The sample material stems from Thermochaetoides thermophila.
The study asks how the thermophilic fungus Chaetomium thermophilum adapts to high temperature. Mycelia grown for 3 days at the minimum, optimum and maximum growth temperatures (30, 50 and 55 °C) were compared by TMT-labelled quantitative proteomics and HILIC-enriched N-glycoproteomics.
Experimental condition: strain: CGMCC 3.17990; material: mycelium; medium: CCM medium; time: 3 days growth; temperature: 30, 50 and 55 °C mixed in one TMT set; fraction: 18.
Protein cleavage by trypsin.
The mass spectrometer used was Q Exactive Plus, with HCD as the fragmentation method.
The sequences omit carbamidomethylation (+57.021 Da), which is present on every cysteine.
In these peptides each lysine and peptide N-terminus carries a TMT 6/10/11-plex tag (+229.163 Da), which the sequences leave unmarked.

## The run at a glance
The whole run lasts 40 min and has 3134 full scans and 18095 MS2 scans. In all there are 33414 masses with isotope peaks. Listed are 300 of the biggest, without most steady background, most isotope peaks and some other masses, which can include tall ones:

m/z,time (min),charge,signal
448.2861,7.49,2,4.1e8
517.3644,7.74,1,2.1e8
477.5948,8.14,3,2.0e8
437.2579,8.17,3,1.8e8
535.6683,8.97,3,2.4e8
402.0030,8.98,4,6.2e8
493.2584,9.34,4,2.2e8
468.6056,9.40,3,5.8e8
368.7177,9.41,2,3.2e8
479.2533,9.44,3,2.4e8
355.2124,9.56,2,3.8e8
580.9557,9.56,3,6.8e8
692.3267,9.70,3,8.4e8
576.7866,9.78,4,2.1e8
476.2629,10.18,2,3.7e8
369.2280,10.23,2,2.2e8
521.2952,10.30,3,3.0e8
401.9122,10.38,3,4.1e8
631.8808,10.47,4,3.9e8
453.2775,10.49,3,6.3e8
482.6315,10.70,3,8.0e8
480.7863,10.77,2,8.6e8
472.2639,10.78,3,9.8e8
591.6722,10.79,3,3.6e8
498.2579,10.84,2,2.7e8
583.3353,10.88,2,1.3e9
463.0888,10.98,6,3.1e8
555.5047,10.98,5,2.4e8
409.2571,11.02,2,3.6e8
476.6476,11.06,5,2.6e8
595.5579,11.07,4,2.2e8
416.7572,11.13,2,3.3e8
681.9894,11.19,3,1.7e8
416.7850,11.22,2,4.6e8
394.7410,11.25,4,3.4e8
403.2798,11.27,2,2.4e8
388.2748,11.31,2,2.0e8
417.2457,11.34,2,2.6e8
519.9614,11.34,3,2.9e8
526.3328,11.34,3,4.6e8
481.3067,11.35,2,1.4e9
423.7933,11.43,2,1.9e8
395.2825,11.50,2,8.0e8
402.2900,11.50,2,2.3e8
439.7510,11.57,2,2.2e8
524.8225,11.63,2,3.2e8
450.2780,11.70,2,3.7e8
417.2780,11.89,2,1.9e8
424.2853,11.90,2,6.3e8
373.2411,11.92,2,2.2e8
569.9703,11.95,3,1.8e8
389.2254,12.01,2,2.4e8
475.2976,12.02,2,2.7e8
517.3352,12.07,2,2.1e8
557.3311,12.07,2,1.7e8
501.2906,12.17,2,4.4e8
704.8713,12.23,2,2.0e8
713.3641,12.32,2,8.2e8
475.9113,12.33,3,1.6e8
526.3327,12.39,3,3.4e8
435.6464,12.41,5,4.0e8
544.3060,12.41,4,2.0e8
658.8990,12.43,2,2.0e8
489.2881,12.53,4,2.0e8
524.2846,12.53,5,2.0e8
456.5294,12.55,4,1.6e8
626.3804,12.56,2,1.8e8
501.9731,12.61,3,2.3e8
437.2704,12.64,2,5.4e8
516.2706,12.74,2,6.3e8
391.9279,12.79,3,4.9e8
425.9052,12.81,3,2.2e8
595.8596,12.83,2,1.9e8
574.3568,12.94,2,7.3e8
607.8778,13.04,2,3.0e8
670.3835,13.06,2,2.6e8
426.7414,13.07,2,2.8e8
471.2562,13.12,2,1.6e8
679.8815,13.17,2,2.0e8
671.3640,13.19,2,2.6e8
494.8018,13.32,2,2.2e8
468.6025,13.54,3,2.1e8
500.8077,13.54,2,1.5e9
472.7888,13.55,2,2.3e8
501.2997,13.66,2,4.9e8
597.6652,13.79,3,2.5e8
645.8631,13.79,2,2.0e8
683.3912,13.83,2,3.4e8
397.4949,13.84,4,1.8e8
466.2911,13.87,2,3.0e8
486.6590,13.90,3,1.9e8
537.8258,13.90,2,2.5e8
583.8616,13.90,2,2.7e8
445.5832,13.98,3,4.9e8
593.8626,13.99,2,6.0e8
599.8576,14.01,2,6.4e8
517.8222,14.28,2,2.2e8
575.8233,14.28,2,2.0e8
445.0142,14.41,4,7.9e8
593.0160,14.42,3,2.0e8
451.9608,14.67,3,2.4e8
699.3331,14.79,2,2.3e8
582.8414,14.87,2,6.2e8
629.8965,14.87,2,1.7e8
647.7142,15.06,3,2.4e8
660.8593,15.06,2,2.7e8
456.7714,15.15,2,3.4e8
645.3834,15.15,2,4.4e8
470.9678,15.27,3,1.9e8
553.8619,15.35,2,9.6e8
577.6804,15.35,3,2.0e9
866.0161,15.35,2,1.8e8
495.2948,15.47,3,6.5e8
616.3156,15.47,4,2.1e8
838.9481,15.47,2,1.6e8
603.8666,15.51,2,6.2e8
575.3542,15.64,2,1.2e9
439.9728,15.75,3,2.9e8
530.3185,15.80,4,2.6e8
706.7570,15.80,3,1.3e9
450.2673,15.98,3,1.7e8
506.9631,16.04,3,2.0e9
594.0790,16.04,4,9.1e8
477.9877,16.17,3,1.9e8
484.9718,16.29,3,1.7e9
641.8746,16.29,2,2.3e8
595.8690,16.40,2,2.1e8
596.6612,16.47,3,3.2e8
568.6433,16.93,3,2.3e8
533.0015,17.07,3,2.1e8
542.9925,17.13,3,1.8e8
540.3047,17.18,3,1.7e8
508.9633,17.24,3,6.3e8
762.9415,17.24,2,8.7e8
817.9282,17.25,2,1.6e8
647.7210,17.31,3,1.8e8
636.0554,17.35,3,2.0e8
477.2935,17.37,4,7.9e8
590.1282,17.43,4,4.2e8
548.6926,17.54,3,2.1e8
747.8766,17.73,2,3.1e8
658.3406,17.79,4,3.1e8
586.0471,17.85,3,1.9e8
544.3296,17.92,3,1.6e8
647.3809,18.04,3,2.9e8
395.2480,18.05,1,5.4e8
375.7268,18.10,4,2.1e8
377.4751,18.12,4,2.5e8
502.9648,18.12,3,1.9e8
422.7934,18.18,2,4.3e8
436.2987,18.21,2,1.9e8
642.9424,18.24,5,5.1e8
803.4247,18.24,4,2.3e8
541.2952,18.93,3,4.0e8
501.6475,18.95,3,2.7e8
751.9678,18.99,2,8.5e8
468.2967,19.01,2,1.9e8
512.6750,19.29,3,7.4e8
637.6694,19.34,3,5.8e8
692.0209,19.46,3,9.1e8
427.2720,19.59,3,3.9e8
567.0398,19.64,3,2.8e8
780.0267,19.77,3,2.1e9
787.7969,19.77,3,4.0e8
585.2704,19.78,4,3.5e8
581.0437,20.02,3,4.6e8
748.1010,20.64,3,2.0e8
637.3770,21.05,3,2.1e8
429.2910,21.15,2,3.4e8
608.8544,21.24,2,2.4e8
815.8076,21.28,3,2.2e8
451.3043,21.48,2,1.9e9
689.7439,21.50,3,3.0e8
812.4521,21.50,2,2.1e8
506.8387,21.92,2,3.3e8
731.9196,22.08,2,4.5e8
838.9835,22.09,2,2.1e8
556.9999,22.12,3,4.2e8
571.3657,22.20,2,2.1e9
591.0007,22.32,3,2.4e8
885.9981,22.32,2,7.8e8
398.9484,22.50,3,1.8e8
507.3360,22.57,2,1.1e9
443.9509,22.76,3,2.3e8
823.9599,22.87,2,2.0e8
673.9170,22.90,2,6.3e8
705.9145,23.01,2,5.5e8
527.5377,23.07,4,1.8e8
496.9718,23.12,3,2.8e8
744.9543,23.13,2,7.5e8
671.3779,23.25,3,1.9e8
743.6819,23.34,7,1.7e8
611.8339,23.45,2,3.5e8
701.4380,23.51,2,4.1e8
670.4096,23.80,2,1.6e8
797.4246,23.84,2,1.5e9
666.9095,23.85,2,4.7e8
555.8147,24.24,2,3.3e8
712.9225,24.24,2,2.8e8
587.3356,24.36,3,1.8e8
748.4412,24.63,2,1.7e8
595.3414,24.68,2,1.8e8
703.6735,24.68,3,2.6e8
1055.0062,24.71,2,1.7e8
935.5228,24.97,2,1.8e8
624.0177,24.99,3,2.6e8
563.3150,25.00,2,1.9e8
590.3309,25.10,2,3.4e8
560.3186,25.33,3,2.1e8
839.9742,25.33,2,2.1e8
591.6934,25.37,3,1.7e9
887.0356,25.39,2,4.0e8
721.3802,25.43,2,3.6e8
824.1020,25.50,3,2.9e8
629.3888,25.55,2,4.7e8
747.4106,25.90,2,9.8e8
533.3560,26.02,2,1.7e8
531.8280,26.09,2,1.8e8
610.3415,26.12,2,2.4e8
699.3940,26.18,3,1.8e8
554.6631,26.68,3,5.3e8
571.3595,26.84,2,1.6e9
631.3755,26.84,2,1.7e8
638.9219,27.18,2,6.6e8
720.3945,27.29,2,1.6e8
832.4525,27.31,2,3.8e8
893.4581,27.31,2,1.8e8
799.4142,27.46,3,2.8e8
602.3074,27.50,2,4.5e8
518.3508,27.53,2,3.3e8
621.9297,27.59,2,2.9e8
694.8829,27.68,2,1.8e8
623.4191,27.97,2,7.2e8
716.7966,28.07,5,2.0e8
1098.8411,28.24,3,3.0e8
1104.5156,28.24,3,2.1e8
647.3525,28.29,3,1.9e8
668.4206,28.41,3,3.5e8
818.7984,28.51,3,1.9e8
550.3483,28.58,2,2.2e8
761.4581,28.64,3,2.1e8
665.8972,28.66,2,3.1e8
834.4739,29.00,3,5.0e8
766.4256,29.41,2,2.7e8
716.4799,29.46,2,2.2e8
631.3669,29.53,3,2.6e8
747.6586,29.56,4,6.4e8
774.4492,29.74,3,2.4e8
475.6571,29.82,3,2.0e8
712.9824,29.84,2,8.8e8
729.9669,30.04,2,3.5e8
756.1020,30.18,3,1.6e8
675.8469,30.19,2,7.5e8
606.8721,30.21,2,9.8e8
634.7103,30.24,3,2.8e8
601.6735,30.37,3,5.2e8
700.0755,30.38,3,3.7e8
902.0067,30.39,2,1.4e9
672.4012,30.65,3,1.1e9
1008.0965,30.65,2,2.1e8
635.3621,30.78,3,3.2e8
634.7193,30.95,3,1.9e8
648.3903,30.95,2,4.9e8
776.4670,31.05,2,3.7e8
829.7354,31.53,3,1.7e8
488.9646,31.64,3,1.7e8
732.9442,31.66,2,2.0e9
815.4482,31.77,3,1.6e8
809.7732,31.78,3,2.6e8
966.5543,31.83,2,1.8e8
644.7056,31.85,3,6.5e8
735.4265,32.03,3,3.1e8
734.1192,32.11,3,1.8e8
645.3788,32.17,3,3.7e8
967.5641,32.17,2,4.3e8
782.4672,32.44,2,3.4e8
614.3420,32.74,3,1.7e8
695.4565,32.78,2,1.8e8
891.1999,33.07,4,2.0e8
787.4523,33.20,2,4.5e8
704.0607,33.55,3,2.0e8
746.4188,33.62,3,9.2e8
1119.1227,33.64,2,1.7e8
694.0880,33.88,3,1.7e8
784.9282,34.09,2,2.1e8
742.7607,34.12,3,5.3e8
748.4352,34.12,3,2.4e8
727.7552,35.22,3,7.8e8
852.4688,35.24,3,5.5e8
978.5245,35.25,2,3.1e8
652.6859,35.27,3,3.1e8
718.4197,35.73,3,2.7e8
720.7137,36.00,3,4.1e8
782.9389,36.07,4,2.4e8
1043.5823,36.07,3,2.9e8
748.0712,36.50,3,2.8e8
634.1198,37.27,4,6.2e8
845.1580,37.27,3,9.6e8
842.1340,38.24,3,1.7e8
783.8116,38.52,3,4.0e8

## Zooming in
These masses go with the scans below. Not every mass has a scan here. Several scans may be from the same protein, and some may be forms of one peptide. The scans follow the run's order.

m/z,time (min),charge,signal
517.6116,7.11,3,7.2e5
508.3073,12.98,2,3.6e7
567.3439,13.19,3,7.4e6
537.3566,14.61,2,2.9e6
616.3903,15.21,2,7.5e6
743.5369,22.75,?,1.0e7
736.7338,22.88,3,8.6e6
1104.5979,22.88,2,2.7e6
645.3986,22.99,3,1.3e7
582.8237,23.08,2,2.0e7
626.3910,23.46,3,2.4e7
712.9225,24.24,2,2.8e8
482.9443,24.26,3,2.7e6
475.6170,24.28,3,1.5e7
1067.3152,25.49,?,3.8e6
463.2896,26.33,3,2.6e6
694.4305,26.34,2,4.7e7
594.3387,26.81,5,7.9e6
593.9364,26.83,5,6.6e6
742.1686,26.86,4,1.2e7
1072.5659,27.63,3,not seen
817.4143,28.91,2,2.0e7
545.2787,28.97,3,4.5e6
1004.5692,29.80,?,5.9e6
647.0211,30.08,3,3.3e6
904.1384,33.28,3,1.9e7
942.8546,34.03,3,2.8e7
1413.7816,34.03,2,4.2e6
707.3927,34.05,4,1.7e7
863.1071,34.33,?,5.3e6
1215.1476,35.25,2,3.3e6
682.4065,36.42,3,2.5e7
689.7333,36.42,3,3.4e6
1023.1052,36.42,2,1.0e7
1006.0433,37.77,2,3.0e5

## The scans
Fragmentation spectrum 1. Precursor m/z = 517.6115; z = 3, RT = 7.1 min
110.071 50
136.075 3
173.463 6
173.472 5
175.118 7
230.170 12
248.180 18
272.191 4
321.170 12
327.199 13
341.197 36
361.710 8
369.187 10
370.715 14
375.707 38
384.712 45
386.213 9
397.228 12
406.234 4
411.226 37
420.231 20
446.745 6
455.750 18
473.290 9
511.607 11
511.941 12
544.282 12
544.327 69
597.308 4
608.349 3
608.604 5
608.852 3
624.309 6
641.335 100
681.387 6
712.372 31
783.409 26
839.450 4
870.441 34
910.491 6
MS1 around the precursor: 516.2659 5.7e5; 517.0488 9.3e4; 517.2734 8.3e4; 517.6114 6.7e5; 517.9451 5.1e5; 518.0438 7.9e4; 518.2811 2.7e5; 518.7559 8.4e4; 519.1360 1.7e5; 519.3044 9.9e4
Rank 1: VSGAHSAAPGTPNR
Est. probability: 99%
From: Uncharacterized protein (CTHT_0025260, G0S5X4, Chaetomium thermophilum)
Ions assigned: y6 = 641.335, b4 = 544.327, immonium H = 110.071, b6(2+) = 384.712, b6-H2O(2+) = 375.707, b7-H2O(2+) = 411.226, b5(2+) = 341.197, y9 = 870.441, y7 = 712.372, y8 = 783.409, b7(2+) = 420.231, b8(2+) = 455.750, tag ion = 230.170, parent-H2O(3+)+i = 511.941, y6(2+) = 321.170, y5 = 544.282, parent-H2O(3+) = 511.607, y3-NH3 = 369.187, b3 = 473.290, y3 = 386.213, y1 = 175.118, y6-NH3 = 624.309, b8-H2O(2+) = 446.745, b5 = 681.387, b8 = 910.491, b7 = 839.450

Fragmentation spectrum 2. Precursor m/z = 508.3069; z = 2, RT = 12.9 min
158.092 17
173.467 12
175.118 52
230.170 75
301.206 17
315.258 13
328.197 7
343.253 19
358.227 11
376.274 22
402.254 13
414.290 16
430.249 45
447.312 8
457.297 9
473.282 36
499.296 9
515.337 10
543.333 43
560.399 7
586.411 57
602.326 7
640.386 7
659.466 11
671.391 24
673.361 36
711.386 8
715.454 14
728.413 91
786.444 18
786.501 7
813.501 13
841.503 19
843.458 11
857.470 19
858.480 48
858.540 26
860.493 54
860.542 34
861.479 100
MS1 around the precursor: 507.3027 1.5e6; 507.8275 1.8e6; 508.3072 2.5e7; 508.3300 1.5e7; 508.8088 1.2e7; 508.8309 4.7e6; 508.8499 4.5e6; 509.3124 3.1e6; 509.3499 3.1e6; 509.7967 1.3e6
Rank 1: LAEQGIR
Est. probability: 99%
From: Putative mitochondrial carrier protein (CTHT_0008520, G0S028, Chaetomium thermophilum)
Ions assigned: b5 = 728.413, tag ion = 230.170, y1 = 175.118, b3 = 543.333, y4 = 473.282, y6 = 673.361, b4 = 671.391, b6 = 841.503, b1 = 343.253, y1-NH3 = 158.092, b2 = 414.290, a6 = 813.501, a1 = 315.258, a3 = 515.337, b5-NH3 = 711.386, y5 = 602.326, y3-NH3 = 328.197

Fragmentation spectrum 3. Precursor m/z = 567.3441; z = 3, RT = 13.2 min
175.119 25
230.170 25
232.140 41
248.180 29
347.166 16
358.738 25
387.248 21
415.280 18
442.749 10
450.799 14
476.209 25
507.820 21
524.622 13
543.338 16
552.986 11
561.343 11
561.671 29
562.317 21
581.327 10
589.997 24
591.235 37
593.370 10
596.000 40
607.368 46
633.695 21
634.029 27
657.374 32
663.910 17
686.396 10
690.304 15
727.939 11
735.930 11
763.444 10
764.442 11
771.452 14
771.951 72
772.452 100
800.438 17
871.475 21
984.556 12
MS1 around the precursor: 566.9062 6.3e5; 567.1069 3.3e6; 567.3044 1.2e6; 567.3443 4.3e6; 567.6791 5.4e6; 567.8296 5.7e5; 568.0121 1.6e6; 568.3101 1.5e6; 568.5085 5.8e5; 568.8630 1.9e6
Rank 1: KELANAQLQAR
Est. probability: 99%
From: Lon protease homolog, mitochondrial (PIM1, G0S8D7, Chaetomium thermophilum)
Ions assigned: b7(2+) = 607.368, parent-NH3(3+) = 561.671, y1 = 175.119, tag ion = 230.170, b2(2+) = 358.738, b5(2+) = 507.820, y8 = 871.475, b3(2+) = 415.280, b8(2+) = 663.910, y7 = 800.438, b6(2+) = 543.338, b4(2+) = 450.799, y9 = 984.556, parent-H2O(3+) = 561.343, b9(2+) = 727.939, y6 = 686.396

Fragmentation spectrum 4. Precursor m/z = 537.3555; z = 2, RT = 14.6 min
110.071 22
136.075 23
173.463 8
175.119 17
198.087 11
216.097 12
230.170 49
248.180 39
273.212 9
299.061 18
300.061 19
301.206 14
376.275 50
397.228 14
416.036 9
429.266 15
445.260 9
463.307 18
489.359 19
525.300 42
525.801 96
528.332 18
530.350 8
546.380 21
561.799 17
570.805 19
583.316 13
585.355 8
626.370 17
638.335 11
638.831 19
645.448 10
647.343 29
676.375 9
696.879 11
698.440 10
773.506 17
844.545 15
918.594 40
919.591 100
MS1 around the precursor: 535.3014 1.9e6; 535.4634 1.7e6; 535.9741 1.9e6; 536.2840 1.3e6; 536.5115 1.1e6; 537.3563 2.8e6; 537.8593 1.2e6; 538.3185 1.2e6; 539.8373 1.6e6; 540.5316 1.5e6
Rank 1: AGAVGIK
Est. probability: 99%
From: DUF2264 domain-containing protein (CTHT_0028140, G0S7H3, Chaetomium thermophilum)
Ions assigned: y1 = 376.275, tag ion = 230.170, y3 = 546.380, y2 = 489.359, b4 = 528.332, y6 = 773.506, b3 = 429.266, b1 = 301.206, y4 = 645.448, b6 = 698.440, a1 = 273.212, b5 = 585.355

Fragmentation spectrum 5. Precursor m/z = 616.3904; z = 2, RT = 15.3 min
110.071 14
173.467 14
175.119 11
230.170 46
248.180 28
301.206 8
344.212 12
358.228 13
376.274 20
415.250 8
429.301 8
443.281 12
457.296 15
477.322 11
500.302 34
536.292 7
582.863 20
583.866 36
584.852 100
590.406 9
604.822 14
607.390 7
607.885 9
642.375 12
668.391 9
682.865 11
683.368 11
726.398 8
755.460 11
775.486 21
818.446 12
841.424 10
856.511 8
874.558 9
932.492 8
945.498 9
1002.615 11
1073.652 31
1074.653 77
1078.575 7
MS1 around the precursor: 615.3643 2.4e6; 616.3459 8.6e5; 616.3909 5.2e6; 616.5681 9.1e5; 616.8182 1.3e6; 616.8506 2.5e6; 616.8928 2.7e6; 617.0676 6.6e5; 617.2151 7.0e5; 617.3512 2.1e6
Rank 1: GAVGQLTK
Est. probability: 99%
From: 2-deoxy-D-gluconate 3-dehydrogenase-like protein (CTHT_0011470, G0S0W4, Chaetomium thermophilum)
Ions assigned: tag ion = 230.170, y5 = 775.486, y1 = 376.274, b3 = 457.296, b2 = 358.228, b5 = 642.375, y2 = 477.322, b6 = 755.460, y3 = 590.406, y6 = 874.558, b7 = 856.511, a3 = 429.301, parent-H2O(2+) = 607.390

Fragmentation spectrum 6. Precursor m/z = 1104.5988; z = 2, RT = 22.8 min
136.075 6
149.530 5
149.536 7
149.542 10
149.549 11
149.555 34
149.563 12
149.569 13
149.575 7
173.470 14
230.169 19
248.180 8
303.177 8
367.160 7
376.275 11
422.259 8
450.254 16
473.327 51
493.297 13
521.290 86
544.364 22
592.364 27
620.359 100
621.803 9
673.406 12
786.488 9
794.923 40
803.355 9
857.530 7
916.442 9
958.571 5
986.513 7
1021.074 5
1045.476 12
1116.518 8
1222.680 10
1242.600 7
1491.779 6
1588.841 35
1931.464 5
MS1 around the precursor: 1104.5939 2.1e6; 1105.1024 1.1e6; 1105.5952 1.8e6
Rank 1: GYAVPPGDTYTAIEAPK
Est. probability: 99%
From: NADH-ubiquinone oxidoreductase 49 kDa subunit-like protein (CTHT_0057080, G0SCG0, Chaetomium thermophilum)
Ions assigned: b4 = 620.359, b3 = 521.290, y2 = 473.327, y13(2+) = 794.923, y13 = 1588.841, a4 = 592.364, y3 = 544.364, tag ion = 230.169, b2 = 450.254, a3 = 493.297, y4 = 673.406, y1 = 376.275, y9 = 1222.680, y5 = 786.488, a2 = 422.259, b8 = 986.513, int PPGD = 367.160, y6 = 857.530, y12 = 1491.779, immonium Y = 136.075, y7 = 958.571

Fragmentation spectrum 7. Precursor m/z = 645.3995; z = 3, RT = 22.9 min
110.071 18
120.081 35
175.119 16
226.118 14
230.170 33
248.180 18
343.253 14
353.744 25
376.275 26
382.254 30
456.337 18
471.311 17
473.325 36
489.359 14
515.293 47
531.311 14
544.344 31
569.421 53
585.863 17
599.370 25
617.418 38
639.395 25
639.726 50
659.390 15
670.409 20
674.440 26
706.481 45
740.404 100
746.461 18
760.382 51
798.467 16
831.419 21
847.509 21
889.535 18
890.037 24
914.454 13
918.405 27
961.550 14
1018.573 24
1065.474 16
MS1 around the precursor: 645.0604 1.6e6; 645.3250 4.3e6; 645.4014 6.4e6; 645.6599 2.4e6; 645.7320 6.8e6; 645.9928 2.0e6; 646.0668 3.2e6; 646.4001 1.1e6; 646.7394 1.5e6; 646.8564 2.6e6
Rank 1: no confident match

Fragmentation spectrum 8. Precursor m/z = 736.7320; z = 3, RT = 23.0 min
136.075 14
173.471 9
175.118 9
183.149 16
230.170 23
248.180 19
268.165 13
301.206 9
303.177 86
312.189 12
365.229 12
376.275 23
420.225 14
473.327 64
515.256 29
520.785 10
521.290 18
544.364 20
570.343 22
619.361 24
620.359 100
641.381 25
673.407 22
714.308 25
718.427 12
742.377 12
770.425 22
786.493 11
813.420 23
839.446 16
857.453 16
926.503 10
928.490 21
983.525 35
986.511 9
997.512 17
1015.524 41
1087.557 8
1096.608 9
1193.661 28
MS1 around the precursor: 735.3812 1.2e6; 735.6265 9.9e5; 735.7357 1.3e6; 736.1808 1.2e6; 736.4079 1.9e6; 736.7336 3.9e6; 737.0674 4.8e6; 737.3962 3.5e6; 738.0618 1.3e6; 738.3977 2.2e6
The same neutral mass as scan 6, at another charge and at about the same time. Recurring here: scan 6's b3, b4, b8, y1, y2, y3, y4 and y5.
Rank 1: GYAVPPGDTYTAIEAPK
Est. probability: 99%
From: NADH-ubiquinone oxidoreductase 49 kDa subunit-like protein (CTHT_0057080, G0SCG0, Chaetomium thermophilum)
Ions assigned: b4 = 620.359, y2 = 473.327, tag ion = 230.170, y1 = 376.275, y4 = 673.407, y3 = 544.364, b3 = 521.290, immonium Y = 136.075, int AVP = 268.165, y5 = 786.493, b8 = 986.511, b9 = 1087.557

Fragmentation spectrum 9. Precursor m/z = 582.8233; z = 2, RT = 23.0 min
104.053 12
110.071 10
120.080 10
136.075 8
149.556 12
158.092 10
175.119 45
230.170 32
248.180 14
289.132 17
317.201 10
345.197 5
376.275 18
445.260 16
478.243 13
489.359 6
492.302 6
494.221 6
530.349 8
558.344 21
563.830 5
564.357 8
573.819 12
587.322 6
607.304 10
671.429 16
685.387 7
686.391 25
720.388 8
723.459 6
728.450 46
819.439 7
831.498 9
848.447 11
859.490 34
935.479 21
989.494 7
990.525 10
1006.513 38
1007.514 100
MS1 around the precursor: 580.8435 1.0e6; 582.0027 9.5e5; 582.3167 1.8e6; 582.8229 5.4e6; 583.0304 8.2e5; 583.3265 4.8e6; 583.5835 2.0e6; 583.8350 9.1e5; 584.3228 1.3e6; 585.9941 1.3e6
Rank 1: SQILGMMR
Est. probability: 99%
From: Uncharacterized protein (CTHT_0069290, G0SHA3, Chaetomium thermophilum)
Ions assigned: b5 = 728.450, y1 = 175.119, b6 = 859.490, tag ion = 230.170, b3 = 558.344, y2-NH3 = 289.132, b2 = 445.260, b4 = 671.429, immonium M = 104.053, parent-H2O(2+) = 573.819, y7 = 848.447, y5 = 607.304, b7 = 990.525, y1-NH3 = 158.092, b1 = 317.201, a6 = 831.498, y6 = 720.388, a3 = 530.349, y4 = 494.221

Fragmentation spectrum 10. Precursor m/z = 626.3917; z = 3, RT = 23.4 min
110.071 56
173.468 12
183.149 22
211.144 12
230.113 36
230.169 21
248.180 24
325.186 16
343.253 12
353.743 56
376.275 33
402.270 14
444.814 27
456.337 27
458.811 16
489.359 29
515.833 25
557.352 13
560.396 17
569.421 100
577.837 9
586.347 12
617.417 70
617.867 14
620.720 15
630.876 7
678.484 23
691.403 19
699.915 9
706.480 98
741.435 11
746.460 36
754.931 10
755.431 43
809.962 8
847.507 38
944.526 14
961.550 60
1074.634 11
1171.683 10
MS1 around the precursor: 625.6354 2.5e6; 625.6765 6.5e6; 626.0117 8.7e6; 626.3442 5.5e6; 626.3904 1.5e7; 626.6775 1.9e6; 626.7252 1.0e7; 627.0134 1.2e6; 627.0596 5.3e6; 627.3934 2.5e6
Rank 1: IIIHPLNTEGALK
Est. probability: 99%
From: 60S ribosomal protein L25-like protein (CTHT_0023650, G0S507, Chaetomium thermophilum)
Ions assigned: b3 = 569.421, b4 = 706.480, y4 = 617.417, y7 = 961.550, immonium H = 110.071, b4(2+) = 353.743, y6 = 847.507, y5 = 746.460, y1 = 376.275, y2 = 489.359, b2 = 456.337, b7(2+) = 515.833, a4 = 678.484, int PL-CO = 183.149, tag ion = 230.169, y3 = 560.396, b6(2+) = 458.811, int PLN = 325.186, parent-NH3(3+) = 620.720, b5(2+) = 402.270, y7-NH3 = 944.526, b8-H2O(2+) = 557.352, int PL = 211.144, b1 = 343.253, y9(2+) = 586.347, y8 = 1074.634, y9 = 1171.683, y9-NH3(2+) = 577.837, b9(2+) = 630.876

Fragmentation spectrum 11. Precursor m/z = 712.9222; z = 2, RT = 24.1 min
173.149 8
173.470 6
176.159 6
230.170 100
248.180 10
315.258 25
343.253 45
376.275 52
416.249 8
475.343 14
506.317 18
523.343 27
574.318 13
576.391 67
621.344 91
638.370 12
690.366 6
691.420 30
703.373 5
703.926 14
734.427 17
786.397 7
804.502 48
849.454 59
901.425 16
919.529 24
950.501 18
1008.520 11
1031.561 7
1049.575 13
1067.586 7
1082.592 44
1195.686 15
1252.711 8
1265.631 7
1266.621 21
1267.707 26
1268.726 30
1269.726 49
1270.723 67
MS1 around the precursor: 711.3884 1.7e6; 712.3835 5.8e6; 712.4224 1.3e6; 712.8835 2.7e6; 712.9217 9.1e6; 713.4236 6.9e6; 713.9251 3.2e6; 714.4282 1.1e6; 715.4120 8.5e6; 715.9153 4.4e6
Rank 1: LYDIDTVK
Est. probability: 99%
From: 60S ribosomal protein L25-like protein (CTHT_0023650, G0S507, Chaetomium thermophilum)
Ions assigned: tag ion = 230.170, b3 = 621.344, y3 = 576.391, b5 = 849.454, y1 = 376.275, y5 = 804.502, b1 = 343.253, y7 = 1082.592, y4 = 691.420, a1 = 315.258, y6 = 919.529, b6 = 950.501, b2 = 506.317, b4 = 734.427, y2 = 475.343, b7 = 1049.575, b7-H2O = 1031.561

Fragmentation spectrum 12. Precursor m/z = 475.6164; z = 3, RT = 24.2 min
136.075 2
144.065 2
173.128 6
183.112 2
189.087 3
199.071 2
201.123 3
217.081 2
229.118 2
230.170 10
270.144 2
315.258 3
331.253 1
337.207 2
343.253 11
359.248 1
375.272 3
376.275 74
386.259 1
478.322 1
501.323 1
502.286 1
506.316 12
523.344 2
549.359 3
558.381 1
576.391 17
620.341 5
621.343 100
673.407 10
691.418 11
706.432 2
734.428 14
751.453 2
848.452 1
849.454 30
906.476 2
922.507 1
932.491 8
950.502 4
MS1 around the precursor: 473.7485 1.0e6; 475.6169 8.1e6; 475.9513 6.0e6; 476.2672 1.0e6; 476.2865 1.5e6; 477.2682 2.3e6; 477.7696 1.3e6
Same neutral mass as scan 11, in a different charge state and at about the same time. The peaks in common include scan 11's b2, b3, b4, b5, b6, y1, y3 and y4.
Rank 1: LYDIDTVK
Est. probability: 99%
From: 60S ribosomal protein L25-like protein (CTHT_0023650, G0S507, Chaetomium thermophilum)
Ions assigned: b3 = 621.343, y1 = 376.275, b5 = 849.454, y3 = 576.391, b4 = 734.428, b2 = 506.316, y4 = 691.418, b1 = 343.253, tag ion = 230.170, y4-H2O = 673.407, b6-H2O = 932.491, int TV-CO = 173.128, b6 = 950.502, a1 = 315.258, int TV = 201.123, int DT-CO = 189.087, int DT = 217.081, int DT-H2O = 199.071, a4 = 706.432, y4-H2O(2+) = 337.207, immonium Y = 136.075, int DI = 229.118, int TV-H2O = 183.112, a2 = 478.322, a6 = 922.507, y3-H2O = 558.381, y1-NH3 = 359.248

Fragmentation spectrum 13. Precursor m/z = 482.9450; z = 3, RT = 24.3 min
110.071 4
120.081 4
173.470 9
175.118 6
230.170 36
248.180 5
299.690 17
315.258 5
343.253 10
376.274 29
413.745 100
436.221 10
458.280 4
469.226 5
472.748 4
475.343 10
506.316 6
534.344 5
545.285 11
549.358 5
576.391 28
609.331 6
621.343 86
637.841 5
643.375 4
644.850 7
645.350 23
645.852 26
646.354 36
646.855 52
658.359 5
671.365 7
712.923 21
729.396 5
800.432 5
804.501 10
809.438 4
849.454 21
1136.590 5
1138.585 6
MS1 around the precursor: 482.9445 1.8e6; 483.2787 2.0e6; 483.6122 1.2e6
Against scan 11, the neutral mass is about 21.98 Da heavier. Shared peaks include that scan's b1, b2, b3, y1, y2 and y3.
Rank 1: LYDIDTVK with a sodium ion in place of a proton (+21.982 Da); the site is not settled
Est. probability: 90%
From: 60S ribosomal protein L25-like protein (CTHT_0023650, G0S507, Chaetomium thermophilum)
Ions assigned: y5(2+) = 413.745, b3 = 621.343, tag ion = 230.170, y1 = 376.274, y3 = 576.391, y2 = 475.343, b1 = 343.253, b2 = 506.316, a1 = 315.258

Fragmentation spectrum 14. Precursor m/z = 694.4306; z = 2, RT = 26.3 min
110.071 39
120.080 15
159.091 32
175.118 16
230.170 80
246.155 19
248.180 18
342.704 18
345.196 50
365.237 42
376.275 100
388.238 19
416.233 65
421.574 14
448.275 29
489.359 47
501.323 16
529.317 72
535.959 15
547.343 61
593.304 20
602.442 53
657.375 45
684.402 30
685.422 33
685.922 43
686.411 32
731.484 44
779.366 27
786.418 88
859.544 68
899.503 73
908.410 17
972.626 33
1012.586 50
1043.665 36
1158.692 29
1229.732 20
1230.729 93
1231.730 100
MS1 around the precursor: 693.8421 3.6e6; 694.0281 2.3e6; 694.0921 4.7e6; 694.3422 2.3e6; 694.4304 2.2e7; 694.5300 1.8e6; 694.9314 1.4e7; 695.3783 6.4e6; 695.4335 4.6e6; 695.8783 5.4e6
Rank 1: DAIQELIK
Est. probability: 99%
From: Lon protease homolog, mitochondrial (PIM1, G0S8D7, Chaetomium thermophilum)
Ions assigned: y1 = 376.275, b5 = 786.418, tag ion = 230.170, b6 = 899.503, b3 = 529.317, y5 = 859.544, b2 = 416.233, y3 = 602.442, b1 = 345.196, b7 = 1012.586, y2 = 489.359, b4 = 657.375, y4 = 731.484, parent-NH3(2+) = 685.922, y7 = 1043.665, parent-H2O(2+) = 685.422, y6 = 972.626, a2 = 388.238, a3 = 501.323

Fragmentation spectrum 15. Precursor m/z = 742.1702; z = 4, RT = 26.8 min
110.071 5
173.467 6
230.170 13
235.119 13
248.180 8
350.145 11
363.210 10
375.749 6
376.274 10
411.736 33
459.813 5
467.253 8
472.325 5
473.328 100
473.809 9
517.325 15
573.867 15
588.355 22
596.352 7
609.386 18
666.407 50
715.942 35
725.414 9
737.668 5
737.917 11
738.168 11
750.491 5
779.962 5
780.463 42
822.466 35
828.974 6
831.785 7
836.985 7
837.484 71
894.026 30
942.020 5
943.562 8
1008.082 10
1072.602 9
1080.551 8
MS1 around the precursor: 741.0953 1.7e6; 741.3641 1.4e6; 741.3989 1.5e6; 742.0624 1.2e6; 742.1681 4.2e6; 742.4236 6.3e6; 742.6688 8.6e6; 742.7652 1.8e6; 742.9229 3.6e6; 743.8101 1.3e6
Rank 1: KYPVSIANVENLVEEPHDPK
Est. probability: 99%
From: Lon protease homolog, mitochondrial (PIM1, G0S8D7, Chaetomium thermophilum)
Ions assigned: y2 = 473.328, b11(2+) = 837.484, b8(2+) = 666.407, b10(2+) = 780.463, b9(2+) = 715.942, y5 = 822.466, y5(2+) = 411.736, b12(2+) = 894.026, y3 = 588.355, b7(2+) = 609.386, b6(2+) = 573.867, b5(2+) = 517.325, tag ion = 230.170, int PH = 235.119, int PHD = 350.145, parent-NH3(4+) = 737.917, parent-NH3(4+)+i = 738.168, y4(2+) = 363.210, b14(2+) = 1008.082, y1 = 376.274, b4(2+) = 473.809, b15(2+) = 1072.602, y4 = 725.414, b13(2+) = 943.562, y7 = 1080.551, y6-H2O(2+) = 467.253, b18(3+) = 831.785, b11-NH3(2+) = 828.974, b2(2+) = 375.749, parent-H2O(4+) = 737.668, b2 = 750.491, immonium H = 110.071

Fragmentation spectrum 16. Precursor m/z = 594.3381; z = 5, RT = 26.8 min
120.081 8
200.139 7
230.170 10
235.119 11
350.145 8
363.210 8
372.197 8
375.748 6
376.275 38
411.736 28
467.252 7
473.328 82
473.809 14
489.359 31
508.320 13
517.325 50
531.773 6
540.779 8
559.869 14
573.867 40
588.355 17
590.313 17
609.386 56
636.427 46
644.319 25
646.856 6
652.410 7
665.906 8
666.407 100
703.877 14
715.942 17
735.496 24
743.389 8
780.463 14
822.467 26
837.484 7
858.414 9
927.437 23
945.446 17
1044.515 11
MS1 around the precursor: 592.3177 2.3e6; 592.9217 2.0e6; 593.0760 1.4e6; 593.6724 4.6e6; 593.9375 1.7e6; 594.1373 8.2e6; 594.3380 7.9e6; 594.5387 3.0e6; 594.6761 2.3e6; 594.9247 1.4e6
Rank 1: KYPVSIANVENLVEEPHDPK picked at isotope +2
Est. probability: 99%
From: Lon protease homolog, mitochondrial (PIM1, G0S8D7, Chaetomium thermophilum)
Ions assigned: b8(2+) = 666.407, y2 = 473.328, b7(2+) = 609.386, b5(2+) = 517.325, b6(2+) = 573.867, y1 = 376.275, y5(2+) = 411.736, y5 = 822.467, b9(2+) = 715.942, y8(2+) = 590.313, y3 = 588.355, b4(2+) = 473.809, y10(2+) = 703.877, b10(2+) = 780.463, b5-H2O(2+) = 508.320, int PH = 235.119, tag ion = 230.170, y7(2+) = 540.779, int PHD = 350.145, y4(2+) = 363.210, b11(2+) = 837.484, y6-H2O(2+) = 467.252, y9(2+) = 646.856, b2(2+) = 375.748, y7-H2O(2+) = 531.773

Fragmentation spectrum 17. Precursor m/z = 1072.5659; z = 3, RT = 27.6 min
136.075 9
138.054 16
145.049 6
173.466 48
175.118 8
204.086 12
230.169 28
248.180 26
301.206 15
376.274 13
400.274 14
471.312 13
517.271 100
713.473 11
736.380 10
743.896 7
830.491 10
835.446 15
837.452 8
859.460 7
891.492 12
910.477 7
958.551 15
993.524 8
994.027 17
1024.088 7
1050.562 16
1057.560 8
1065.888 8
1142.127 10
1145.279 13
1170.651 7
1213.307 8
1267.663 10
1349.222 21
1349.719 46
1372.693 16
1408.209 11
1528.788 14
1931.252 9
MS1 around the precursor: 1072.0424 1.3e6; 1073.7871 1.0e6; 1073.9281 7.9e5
Rank 1: AVAPYVQPGDREATSTLLLAGEIDPSASR picked at isotope +2
Est. probability: 90%
From: Uncharacterized protein (CTHT_0069290, G0SHA3, Chaetomium thermophilum)
Ions assigned: y5 = 517.271, b24(2+)+i = 1349.719, tag ion = 230.169, b24(2+) = 1349.222, y19(2+) = 994.027, b7 = 958.551, b1 = 301.206, b2 = 400.274, b3 = 471.312, b20(2+) = 1142.127, b6 = 830.491, immonium Y = 136.075, b17(2+) = 993.524, y1 = 175.118, parent-H2O(3+) = 1065.888

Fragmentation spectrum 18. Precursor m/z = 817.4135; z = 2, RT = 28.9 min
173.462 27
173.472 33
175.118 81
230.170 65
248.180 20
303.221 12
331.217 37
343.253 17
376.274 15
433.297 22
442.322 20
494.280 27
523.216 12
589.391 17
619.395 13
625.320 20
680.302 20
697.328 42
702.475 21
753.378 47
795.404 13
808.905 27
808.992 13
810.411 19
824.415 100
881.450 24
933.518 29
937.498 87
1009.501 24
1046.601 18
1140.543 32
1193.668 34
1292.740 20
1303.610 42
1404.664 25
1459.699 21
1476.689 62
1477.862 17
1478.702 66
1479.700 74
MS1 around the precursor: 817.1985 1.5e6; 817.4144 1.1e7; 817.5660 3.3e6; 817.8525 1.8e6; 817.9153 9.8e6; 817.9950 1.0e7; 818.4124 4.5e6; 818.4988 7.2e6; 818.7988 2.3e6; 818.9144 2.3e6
Rank 1: TYMQALPYFDR
Est. probability: 99%
From: NADH-ubiquinone oxidoreductase 49 kDa subunit-like protein (CTHT_0057080, G0SCG0, Chaetomium thermophilum)
Ions assigned: b5 = 824.415, b6 = 937.498, y1 = 175.118, tag ion = 230.170, b4 = 753.378, y10 = 1303.610, y5 = 697.328, b1 = 331.217, y9 = 1140.543, parent-NH3(2+) = 808.905, b2 = 494.280, y8 = 1009.501, y7 = 881.450, b10 = 1459.699, y5-NH3 = 680.302, b3 = 625.320, y6 = 810.411, a1 = 303.221, int PYFD = 523.216

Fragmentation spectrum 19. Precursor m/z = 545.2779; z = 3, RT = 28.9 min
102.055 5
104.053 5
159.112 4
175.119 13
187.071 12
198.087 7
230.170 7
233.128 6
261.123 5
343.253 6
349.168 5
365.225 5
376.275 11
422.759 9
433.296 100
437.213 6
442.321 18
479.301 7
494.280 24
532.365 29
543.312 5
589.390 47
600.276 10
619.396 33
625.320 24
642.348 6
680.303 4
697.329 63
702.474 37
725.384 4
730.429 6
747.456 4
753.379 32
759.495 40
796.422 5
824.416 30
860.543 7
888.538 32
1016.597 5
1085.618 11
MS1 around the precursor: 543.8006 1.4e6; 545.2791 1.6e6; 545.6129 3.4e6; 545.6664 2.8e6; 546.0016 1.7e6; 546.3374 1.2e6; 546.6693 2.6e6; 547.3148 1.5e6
The same neutral mass as scan 18, in a different charge state and at about the same time. The peaks in common include scan 18's b2, b3, b4, b5, y1 and y5.
Rank 1: TYMQALPYFDR
Est. probability: 99%
From: NADH-ubiquinone oxidoreductase 49 kDa subunit-like protein (CTHT_0057080, G0SCG0, Chaetomium thermophilum)
Ions assigned: y5 = 697.329, b4 = 753.379, b5 = 824.416, b3 = 625.320, b2 = 494.280, y1 = 175.119, y4 = 600.276, tag ion = 230.170, y3 = 437.213, immonium M = 104.053, y5(2+) = 349.168, a5 = 796.422, y5-NH3 = 680.303, a4 = 725.384

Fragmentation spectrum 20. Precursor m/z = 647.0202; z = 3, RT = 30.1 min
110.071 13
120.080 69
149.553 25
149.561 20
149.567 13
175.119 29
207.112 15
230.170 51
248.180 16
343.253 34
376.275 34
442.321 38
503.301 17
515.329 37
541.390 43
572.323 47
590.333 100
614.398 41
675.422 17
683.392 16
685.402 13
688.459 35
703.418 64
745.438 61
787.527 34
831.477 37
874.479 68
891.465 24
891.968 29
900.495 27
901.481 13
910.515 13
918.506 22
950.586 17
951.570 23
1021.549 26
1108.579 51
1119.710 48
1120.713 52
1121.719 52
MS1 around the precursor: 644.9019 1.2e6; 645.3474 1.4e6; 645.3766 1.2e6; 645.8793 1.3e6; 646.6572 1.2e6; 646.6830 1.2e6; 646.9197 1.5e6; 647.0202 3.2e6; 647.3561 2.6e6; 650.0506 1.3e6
Rank 1: SVSSLQSFEMVQVIR
Est. probability: 99%
From: Putative GTP-binding protein (CTHT_0028020, G0S7G1, Chaetomium thermophilum)
Ions assigned: b4 = 590.333, immonium F = 120.080, y7 = 874.479, b5 = 703.418, y6 = 745.438, y9 = 1108.579, tag ion = 230.170, b4-H2O = 572.323, y5 = 614.398, y4 = 515.329, b6 = 831.477, y1 = 175.119, b7-H2O = 900.495, y8 = 1021.549, b7 = 918.506, b3 = 503.301, a5 = 675.422, b7-NH3 = 901.481, b5-H2O = 685.402

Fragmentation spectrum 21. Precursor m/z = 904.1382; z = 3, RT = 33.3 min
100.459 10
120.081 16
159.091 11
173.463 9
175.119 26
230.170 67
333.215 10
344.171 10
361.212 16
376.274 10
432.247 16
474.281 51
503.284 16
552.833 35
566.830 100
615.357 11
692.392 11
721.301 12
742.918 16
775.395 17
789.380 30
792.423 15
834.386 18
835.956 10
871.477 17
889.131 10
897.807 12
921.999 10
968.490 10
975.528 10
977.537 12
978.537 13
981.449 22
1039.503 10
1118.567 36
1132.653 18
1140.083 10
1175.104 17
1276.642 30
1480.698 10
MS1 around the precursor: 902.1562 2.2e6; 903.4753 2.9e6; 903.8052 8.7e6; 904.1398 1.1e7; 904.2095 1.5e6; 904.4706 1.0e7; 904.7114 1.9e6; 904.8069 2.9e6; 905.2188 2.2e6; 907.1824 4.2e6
Rank 1: MAASGQKPPGTWATFMDIWR picked at isotope +1
Est. probability: 99%
From: Putative mitochondrial carrier protein (CTHT_0008520, G0S028, Chaetomium thermophilum)
Ions assigned: b7(2+) = 566.830, tag ion = 230.170, y3 = 474.281, b17(2+) = 1118.567, y13(2+) = 789.380, y1 = 175.119, b7 = 1132.653, b6 = 775.395, b13(2+) = 871.477, b18(2+) = 1175.104, b2 = 432.247, b11(2+) = 742.918, b1 = 361.212, b3 = 503.284, immonium F = 120.081, parent-H2O(3+) = 897.807, b10(2+) = 692.392, b8(2+) = 615.357, immonium W = 159.091, b14(2+) = 921.999, y12 = 1480.698, y2-NH3 = 344.171, b12(2+) = 835.956, y8 = 1039.503, a1 = 333.215

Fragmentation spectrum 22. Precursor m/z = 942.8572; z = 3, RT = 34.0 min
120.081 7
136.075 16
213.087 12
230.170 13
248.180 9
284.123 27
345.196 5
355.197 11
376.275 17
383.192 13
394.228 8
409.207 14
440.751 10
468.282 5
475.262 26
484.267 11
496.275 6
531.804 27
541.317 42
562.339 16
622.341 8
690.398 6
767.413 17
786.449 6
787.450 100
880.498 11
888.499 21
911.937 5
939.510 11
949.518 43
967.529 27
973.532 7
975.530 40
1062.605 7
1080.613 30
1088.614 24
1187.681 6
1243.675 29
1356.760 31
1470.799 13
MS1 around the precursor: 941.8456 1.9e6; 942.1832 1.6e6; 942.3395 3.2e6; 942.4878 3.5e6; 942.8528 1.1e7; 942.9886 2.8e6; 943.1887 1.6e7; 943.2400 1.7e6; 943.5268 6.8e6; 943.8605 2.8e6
Rank 1: DPVPELSIYLPDAVLSTPQGEK
Est. probability: 99%
From: PH domain-containing protein (CTHT_0043960, G0S8Z2, Chaetomium thermophilum)
Ions assigned: y5 = 787.450, b7-H2O = 949.518, b3 = 541.317, y7 = 975.530, b10 = 1356.760, b8 = 1080.613, b9 = 1243.675, b7 = 967.529, int PDA = 284.123, y8 = 1088.614, y6 = 888.499, y1 = 376.275, b5 = 767.413, y3 = 562.339, immonium Y = 136.075, y12 = 1470.799, int PDAV = 383.192, tag ion = 230.170, int PD = 213.087, b6 = 880.498, y5(2+) = 394.228, b8-H2O = 1062.605, y4 = 690.398, y9 = 1187.681, int PDAVL = 496.275, b1 = 345.196

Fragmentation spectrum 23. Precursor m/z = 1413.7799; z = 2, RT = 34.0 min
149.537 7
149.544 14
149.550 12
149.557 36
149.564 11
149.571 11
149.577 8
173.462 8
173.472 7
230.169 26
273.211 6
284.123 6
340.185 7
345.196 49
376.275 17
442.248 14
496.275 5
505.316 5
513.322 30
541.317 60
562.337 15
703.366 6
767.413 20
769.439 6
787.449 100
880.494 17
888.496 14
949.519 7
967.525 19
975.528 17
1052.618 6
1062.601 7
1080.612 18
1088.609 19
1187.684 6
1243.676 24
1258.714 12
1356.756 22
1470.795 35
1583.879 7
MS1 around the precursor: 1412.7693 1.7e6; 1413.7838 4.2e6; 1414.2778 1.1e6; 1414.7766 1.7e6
The same neutral mass as scan 22, at another charge and at about the same time. The peaks in common include that scan's y1, y3, y5, y6, y7, y8, y9 and y12.
Rank 1: DPVPELSIYLPDAVLSTPQGEK
Est. probability: 99%
From: PH domain-containing protein (CTHT_0043960, G0S8Z2, Chaetomium thermophilum)
Ions assigned: y5 = 787.449, b3 = 541.317, b1 = 345.196, y12 = 1470.795, a3 = 513.322, tag ion = 230.169, b9 = 1243.676, b10 = 1356.756, b5 = 767.413, y8 = 1088.609, b7 = 967.525, b8 = 1080.612, y7 = 975.528, b6 = 880.494, y1 = 376.275, y3 = 562.337, y6 = 888.496, b2 = 442.248, y10 = 1258.714, int PEL = 340.185, b7-H2O = 949.519, b8-H2O = 1062.601, y13 = 1583.879, int PDA = 284.123, y9 = 1187.684, int PELSIY = 703.366, y5-H2O = 769.439, a8 = 1052.618, int PDAVL = 496.275, y2 = 505.316

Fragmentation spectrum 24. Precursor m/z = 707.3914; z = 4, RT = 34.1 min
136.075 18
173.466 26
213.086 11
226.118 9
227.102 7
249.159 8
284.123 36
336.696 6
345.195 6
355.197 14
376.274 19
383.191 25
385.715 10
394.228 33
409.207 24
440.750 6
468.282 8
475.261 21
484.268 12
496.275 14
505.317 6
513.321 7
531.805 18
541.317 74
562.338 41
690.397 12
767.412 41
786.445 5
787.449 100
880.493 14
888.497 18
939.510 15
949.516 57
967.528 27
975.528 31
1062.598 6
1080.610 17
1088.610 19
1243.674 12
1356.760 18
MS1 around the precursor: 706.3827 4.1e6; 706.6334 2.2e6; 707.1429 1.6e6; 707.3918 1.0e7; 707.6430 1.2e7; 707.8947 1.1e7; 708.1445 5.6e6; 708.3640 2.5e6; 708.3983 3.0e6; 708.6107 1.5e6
The same neutral mass as scan 23, at another charge and at about the same time. Recurring here: that scan's b10, y1, y2, y3, y5, y6, y7 and y8.
Rank 1: DPVPELSIYLPDAVLSTPQGEK
Est. probability: 99%
From: PH domain-containing protein (CTHT_0043960, G0S8Z2, Chaetomium thermophilum)
Ions assigned: y5 = 787.449, b3 = 541.317, b7-H2O = 949.516, b5 = 767.412, y3 = 562.338, int PDA = 284.123, y5(2+) = 394.228, y7 = 975.528, b7 = 967.528, int PDAV = 383.191, y8 = 1088.610, y1 = 376.274, y6 = 888.497, immonium Y = 136.075, b10 = 1356.760, b8 = 1080.610, int PDAVL = 496.275, b6 = 880.493, b9 = 1243.674, y4 = 690.397, int PD = 213.086, y5-NH3(2+) = 385.715, int PQ = 226.118, int PE = 227.102, a3 = 513.321, y2 = 505.317, b8-H2O = 1062.598, y4-H2O(2+) = 336.696, b1 = 345.195

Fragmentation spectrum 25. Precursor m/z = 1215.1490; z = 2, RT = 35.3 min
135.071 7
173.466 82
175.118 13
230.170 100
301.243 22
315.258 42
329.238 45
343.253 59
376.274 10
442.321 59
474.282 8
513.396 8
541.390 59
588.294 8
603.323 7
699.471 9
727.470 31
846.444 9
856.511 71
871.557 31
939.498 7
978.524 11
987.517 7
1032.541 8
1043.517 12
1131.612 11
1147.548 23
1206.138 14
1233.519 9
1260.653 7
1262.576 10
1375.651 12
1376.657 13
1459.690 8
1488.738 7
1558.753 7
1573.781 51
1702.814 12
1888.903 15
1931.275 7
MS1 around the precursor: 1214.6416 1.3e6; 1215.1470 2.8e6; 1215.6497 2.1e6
Rank 1: VLVWEPSEEVSVAATEIWR
Est. probability: 99%
From: N-acetyltransferase domain-containing protein (CTHT_0074220, G0SI23, Chaetomium thermophilum)
Ions assigned: tag ion = 230.170, b5 = 856.511, b2 = 442.321, b3 = 541.390, y14 = 1573.781, b1 = 329.238, b4 = 727.470, a1 = 301.243, y16 = 1888.903, parent-H2O(2+) = 1206.138, y1 = 175.118, y15 = 1702.814, y10 = 1131.612, y7 = 846.444, a4 = 699.471, a3 = 513.396, y9 = 1032.541, y3 = 474.282, y13-NH3 = 1459.690, y11 = 1260.653, y4 = 603.323

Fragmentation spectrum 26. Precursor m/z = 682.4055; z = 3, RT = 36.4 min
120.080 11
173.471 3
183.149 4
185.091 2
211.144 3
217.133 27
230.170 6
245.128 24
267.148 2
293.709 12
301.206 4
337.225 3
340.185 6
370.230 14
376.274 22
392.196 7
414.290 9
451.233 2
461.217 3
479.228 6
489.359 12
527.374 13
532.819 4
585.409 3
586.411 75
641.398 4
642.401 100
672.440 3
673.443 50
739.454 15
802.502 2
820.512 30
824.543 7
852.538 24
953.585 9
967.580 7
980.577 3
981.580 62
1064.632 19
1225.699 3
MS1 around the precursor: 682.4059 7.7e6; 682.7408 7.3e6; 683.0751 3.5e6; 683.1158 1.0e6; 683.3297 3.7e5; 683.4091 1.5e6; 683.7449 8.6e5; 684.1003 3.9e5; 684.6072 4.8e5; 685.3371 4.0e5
Rank 1: ALLDPLEPFFSPLK
Est. probability: 99%
From: DUF2264 domain-containing protein (CTHT_0028140, G0S7H3, Chaetomium thermophilum)
Ions assigned: b4 = 642.401, y3 = 586.411, b7 = 981.580, y4 = 673.443, y5 = 820.512, int PF-CO = 217.133, int PF = 245.128, b6 = 852.538, y1 = 376.274, y7 = 1064.632, b5 = 739.454, b3 = 527.374, y3(2+) = 293.709, y2 = 489.359, immonium F = 120.080, b2 = 414.290, a7 = 953.585, int PFF = 392.196, a6 = 824.543, y6 = 967.580, tag ion = 230.170, int PFFS = 479.228, int PLE = 340.185, int PL-CO = 183.149, b1 = 301.206, y7(2+) = 532.819, b9 = 1225.699, int PL = 211.144, y4(2+) = 337.225, int SP = 185.091, y5-H2O = 802.502

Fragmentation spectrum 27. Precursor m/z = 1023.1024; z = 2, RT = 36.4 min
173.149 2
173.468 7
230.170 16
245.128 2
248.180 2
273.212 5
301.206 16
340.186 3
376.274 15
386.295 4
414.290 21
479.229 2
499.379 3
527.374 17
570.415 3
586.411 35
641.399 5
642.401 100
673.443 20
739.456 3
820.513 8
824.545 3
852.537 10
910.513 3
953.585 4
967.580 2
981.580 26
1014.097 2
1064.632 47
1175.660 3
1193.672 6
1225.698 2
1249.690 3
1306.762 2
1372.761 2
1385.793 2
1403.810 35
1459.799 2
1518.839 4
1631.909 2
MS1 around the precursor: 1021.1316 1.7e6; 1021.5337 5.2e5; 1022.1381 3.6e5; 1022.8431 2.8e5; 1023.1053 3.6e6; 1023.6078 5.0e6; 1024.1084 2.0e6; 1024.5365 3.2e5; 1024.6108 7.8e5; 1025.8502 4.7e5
Same neutral mass as scan 26, at another charge and at about the same time. Recurring here: scan 26's b7, b9, y1, y3, y4, y5, y6 and y7.
Rank 1: ALLDPLEPFFSPLK
Est. probability: 99%
From: DUF2264 domain-containing protein (CTHT_0028140, G0S7H3, Chaetomium thermophilum)
Ions assigned: b4 = 642.401, y7 = 1064.632, y3 = 586.411, y10 = 1403.810, b7 = 981.580, b2 = 414.290, y4 = 673.443, b3 = 527.374, b1 = 301.206, tag ion = 230.170, y1 = 376.274, b6 = 852.537, y5 = 820.513, y8 = 1193.672, a1 = 273.212, a2 = 386.295, y11 = 1518.839, a7 = 953.585, a6 = 824.545, y8-H2O = 1175.660, b5 = 739.456, int PLE = 340.186, a3 = 499.379, parent-H2O(2+) = 1014.097, b9 = 1225.698, b11 = 1459.799, b10 = 1372.761, int PF = 245.128, y6 = 967.580, int PFFS = 479.229, y10-H2O = 1385.793, y9 = 1306.762, y12 = 1631.909

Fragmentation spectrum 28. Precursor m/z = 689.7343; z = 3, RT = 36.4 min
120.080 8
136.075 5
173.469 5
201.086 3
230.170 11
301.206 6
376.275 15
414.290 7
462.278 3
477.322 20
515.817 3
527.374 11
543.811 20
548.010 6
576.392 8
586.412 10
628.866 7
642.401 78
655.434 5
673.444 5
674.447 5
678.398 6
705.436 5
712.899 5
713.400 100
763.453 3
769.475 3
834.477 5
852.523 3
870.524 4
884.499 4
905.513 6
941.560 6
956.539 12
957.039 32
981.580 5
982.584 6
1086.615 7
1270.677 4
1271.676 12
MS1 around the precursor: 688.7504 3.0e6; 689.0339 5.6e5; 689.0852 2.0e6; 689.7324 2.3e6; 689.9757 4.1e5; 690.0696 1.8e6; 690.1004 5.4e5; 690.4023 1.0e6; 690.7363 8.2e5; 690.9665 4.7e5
Rank 1: no reliable match

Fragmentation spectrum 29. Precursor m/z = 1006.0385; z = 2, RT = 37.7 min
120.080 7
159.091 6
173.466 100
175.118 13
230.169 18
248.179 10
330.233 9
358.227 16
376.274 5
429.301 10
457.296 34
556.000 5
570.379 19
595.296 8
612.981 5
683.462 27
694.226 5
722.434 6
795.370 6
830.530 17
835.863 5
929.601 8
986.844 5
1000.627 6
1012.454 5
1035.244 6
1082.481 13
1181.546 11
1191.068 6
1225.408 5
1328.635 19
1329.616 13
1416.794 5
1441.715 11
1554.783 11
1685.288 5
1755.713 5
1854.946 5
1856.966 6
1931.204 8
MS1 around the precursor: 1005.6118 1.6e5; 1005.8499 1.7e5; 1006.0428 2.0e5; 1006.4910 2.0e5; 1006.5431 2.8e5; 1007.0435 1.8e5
Rank 1: GAVLLFVASEAEYWAR
Est. probability: 90%
From: Putative mitochondrial carrier protein (CTHT_0008520, G0S028, Chaetomium thermophilum)
Ions assigned: b3 = 457.296, b5 = 683.462, y11 = 1328.635, b4 = 570.379, tag ion = 230.169, b6 = 830.530, b2 = 358.227, y9 = 1082.481, y1 = 175.118, y10 = 1181.546, y12 = 1441.715, y13 = 1554.783, a3 = 429.301, a2 = 330.233, y4 = 595.296, b7 = 929.601, immonium F = 120.080, b8 = 1000.627, immonium W = 159.091, y6 = 795.370, b12 = 1416.794

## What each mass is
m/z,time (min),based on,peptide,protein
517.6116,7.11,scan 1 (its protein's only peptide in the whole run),VSGAHSAAPGTPNR,Uncharacterized protein (G0S5X4) (rests on one peptide)
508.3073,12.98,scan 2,LAEQGIR,Putative mitochondrial carrier protein (G0S028)
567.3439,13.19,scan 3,KELANAQLQAR,PIM1
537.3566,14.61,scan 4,AGAVGIK,DUF2264 domain-containing protein (G0S7H3)
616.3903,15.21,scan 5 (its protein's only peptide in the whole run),GAVGQLTK,2-deoxy-D-gluconate 3-dehydrogenase-like protein (G0S0W4) (rests on one peptide)
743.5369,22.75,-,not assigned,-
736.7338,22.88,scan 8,GYAVPPGDTYTAIEAPK,NADH-ubiquinone oxidoreductase 49 kDa subunit-like protein (G0SCG0)
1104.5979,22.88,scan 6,GYAVPPGDTYTAIEAPK,NADH-ubiquinone oxidoreductase 49 kDa subunit-like protein (G0SCG0)
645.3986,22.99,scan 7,not assigned,-
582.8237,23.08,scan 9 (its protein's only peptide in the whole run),SQILGMMR,Uncharacterized protein (G0SHA3) (rests on one peptide)
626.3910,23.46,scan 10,IIIHPLNTEGALK,60S ribosomal protein L25-like protein (G0S507)
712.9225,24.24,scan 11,LYDIDTVK,60S ribosomal protein L25-like protein (G0S507)
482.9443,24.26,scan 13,"LYDIDTVK, carrying a sodium ion in place of a proton (+21.982 Da) at an undetermined site",60S ribosomal protein L25-like protein (G0S507)
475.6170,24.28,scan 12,LYDIDTVK,60S ribosomal protein L25-like protein (G0S507)
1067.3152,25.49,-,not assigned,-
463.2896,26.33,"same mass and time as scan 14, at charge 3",DAIQELIK,PIM1
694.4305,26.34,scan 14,DAIQELIK,PIM1
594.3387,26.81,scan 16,KYPVSIANVENLVEEPHDPK picked at isotope +2,PIM1
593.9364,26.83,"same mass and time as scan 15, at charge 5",KYPVSIANVENLVEEPHDPK,PIM1
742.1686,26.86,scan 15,KYPVSIANVENLVEEPHDPK,PIM1
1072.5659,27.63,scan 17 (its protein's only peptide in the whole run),AVAPYVQPGDREATSTLLLAGEIDPSASR picked at isotope +2,Uncharacterized protein (G0SHA3) (rests on one peptide)
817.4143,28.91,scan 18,TYMQALPYFDR,NADH-ubiquinone oxidoreductase 49 kDa subunit-like protein (G0SCG0)
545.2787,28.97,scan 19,TYMQALPYFDR,NADH-ubiquinone oxidoreductase 49 kDa subunit-like protein (G0SCG0)
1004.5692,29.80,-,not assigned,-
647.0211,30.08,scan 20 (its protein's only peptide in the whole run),SVSSLQSFEMVQVIR,Putative GTP-binding protein (G0S7G1) (rests on one peptide)
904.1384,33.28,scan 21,MAASGQKPPGTWATFMDIWR picked at isotope +1,Putative mitochondrial carrier protein (G0S028)
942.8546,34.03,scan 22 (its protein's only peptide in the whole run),DPVPELSIYLPDAVLSTPQGEK,PH domain-containing protein (G0S8Z2) (rests on one peptide)
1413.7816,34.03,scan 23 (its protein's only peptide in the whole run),DPVPELSIYLPDAVLSTPQGEK,PH domain-containing protein (G0S8Z2) (rests on one peptide)
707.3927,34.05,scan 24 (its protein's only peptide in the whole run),DPVPELSIYLPDAVLSTPQGEK,PH domain-containing protein (G0S8Z2) (rests on one peptide)
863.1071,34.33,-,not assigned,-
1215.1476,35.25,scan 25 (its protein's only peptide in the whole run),VLVWEPSEEVSVAATEIWR,N-acetyltransferase domain-containing protein (G0SI23) (rests on one peptide)
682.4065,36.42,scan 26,ALLDPLEPFFSPLK,DUF2264 domain-containing protein (G0S7H3)
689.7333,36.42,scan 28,not assigned,-
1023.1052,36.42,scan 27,ALLDPLEPFFSPLK,DUF2264 domain-containing protein (G0S7H3)
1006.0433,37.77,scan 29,GAVLLFVASEAEYWAR,Putative mitochondrial carrier protein (G0S028)

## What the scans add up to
- Scans 2, 21 and 29: 3 peptides of Putative mitochondrial carrier protein (CTHT_0008520, G0S028, Chaetomium thermophilum). These scans cover residues 90-105, 147-166 and 197-203 of its 315 residues.
- Scans 3, 14, 15 and 16: 3 peptides of Lon protease homolog, mitochondrial (PIM1, G0S8D7, Chaetomium thermophilum). These scans cover residues 347-366, 451-461 and 777-784 of its 1143 residues.
- Scans 4, 26 and 27: 2 peptides of DUF2264 domain-containing protein (CTHT_0028140, G0S7H3, Chaetomium thermophilum). These scans cover residues 43-56 and 586-592 of its 677 residues.
- Scans 6, 8, 18 and 19: 2 peptides of NADH-ubiquinone oxidoreductase 49 kDa subunit-like protein (CTHT_0057080, G0SCG0, Chaetomium thermophilum). These scans cover residues 164-174 and 431-447 of its 506 residues.
- Scans 9 and 17: 2 peptides of Uncharacterized protein (CTHT_0069290, G0SHA3, Chaetomium thermophilum). These scans cover residues 182-189 and 294-322 of its 479 residues.
- Scans 10, 11, 12 and 13: 2 peptides of 60S ribosomal protein L25-like protein (CTHT_0023650, G0S507, Chaetomium thermophilum). These scans cover residues 75-87 and 115-122 of its 156 residues.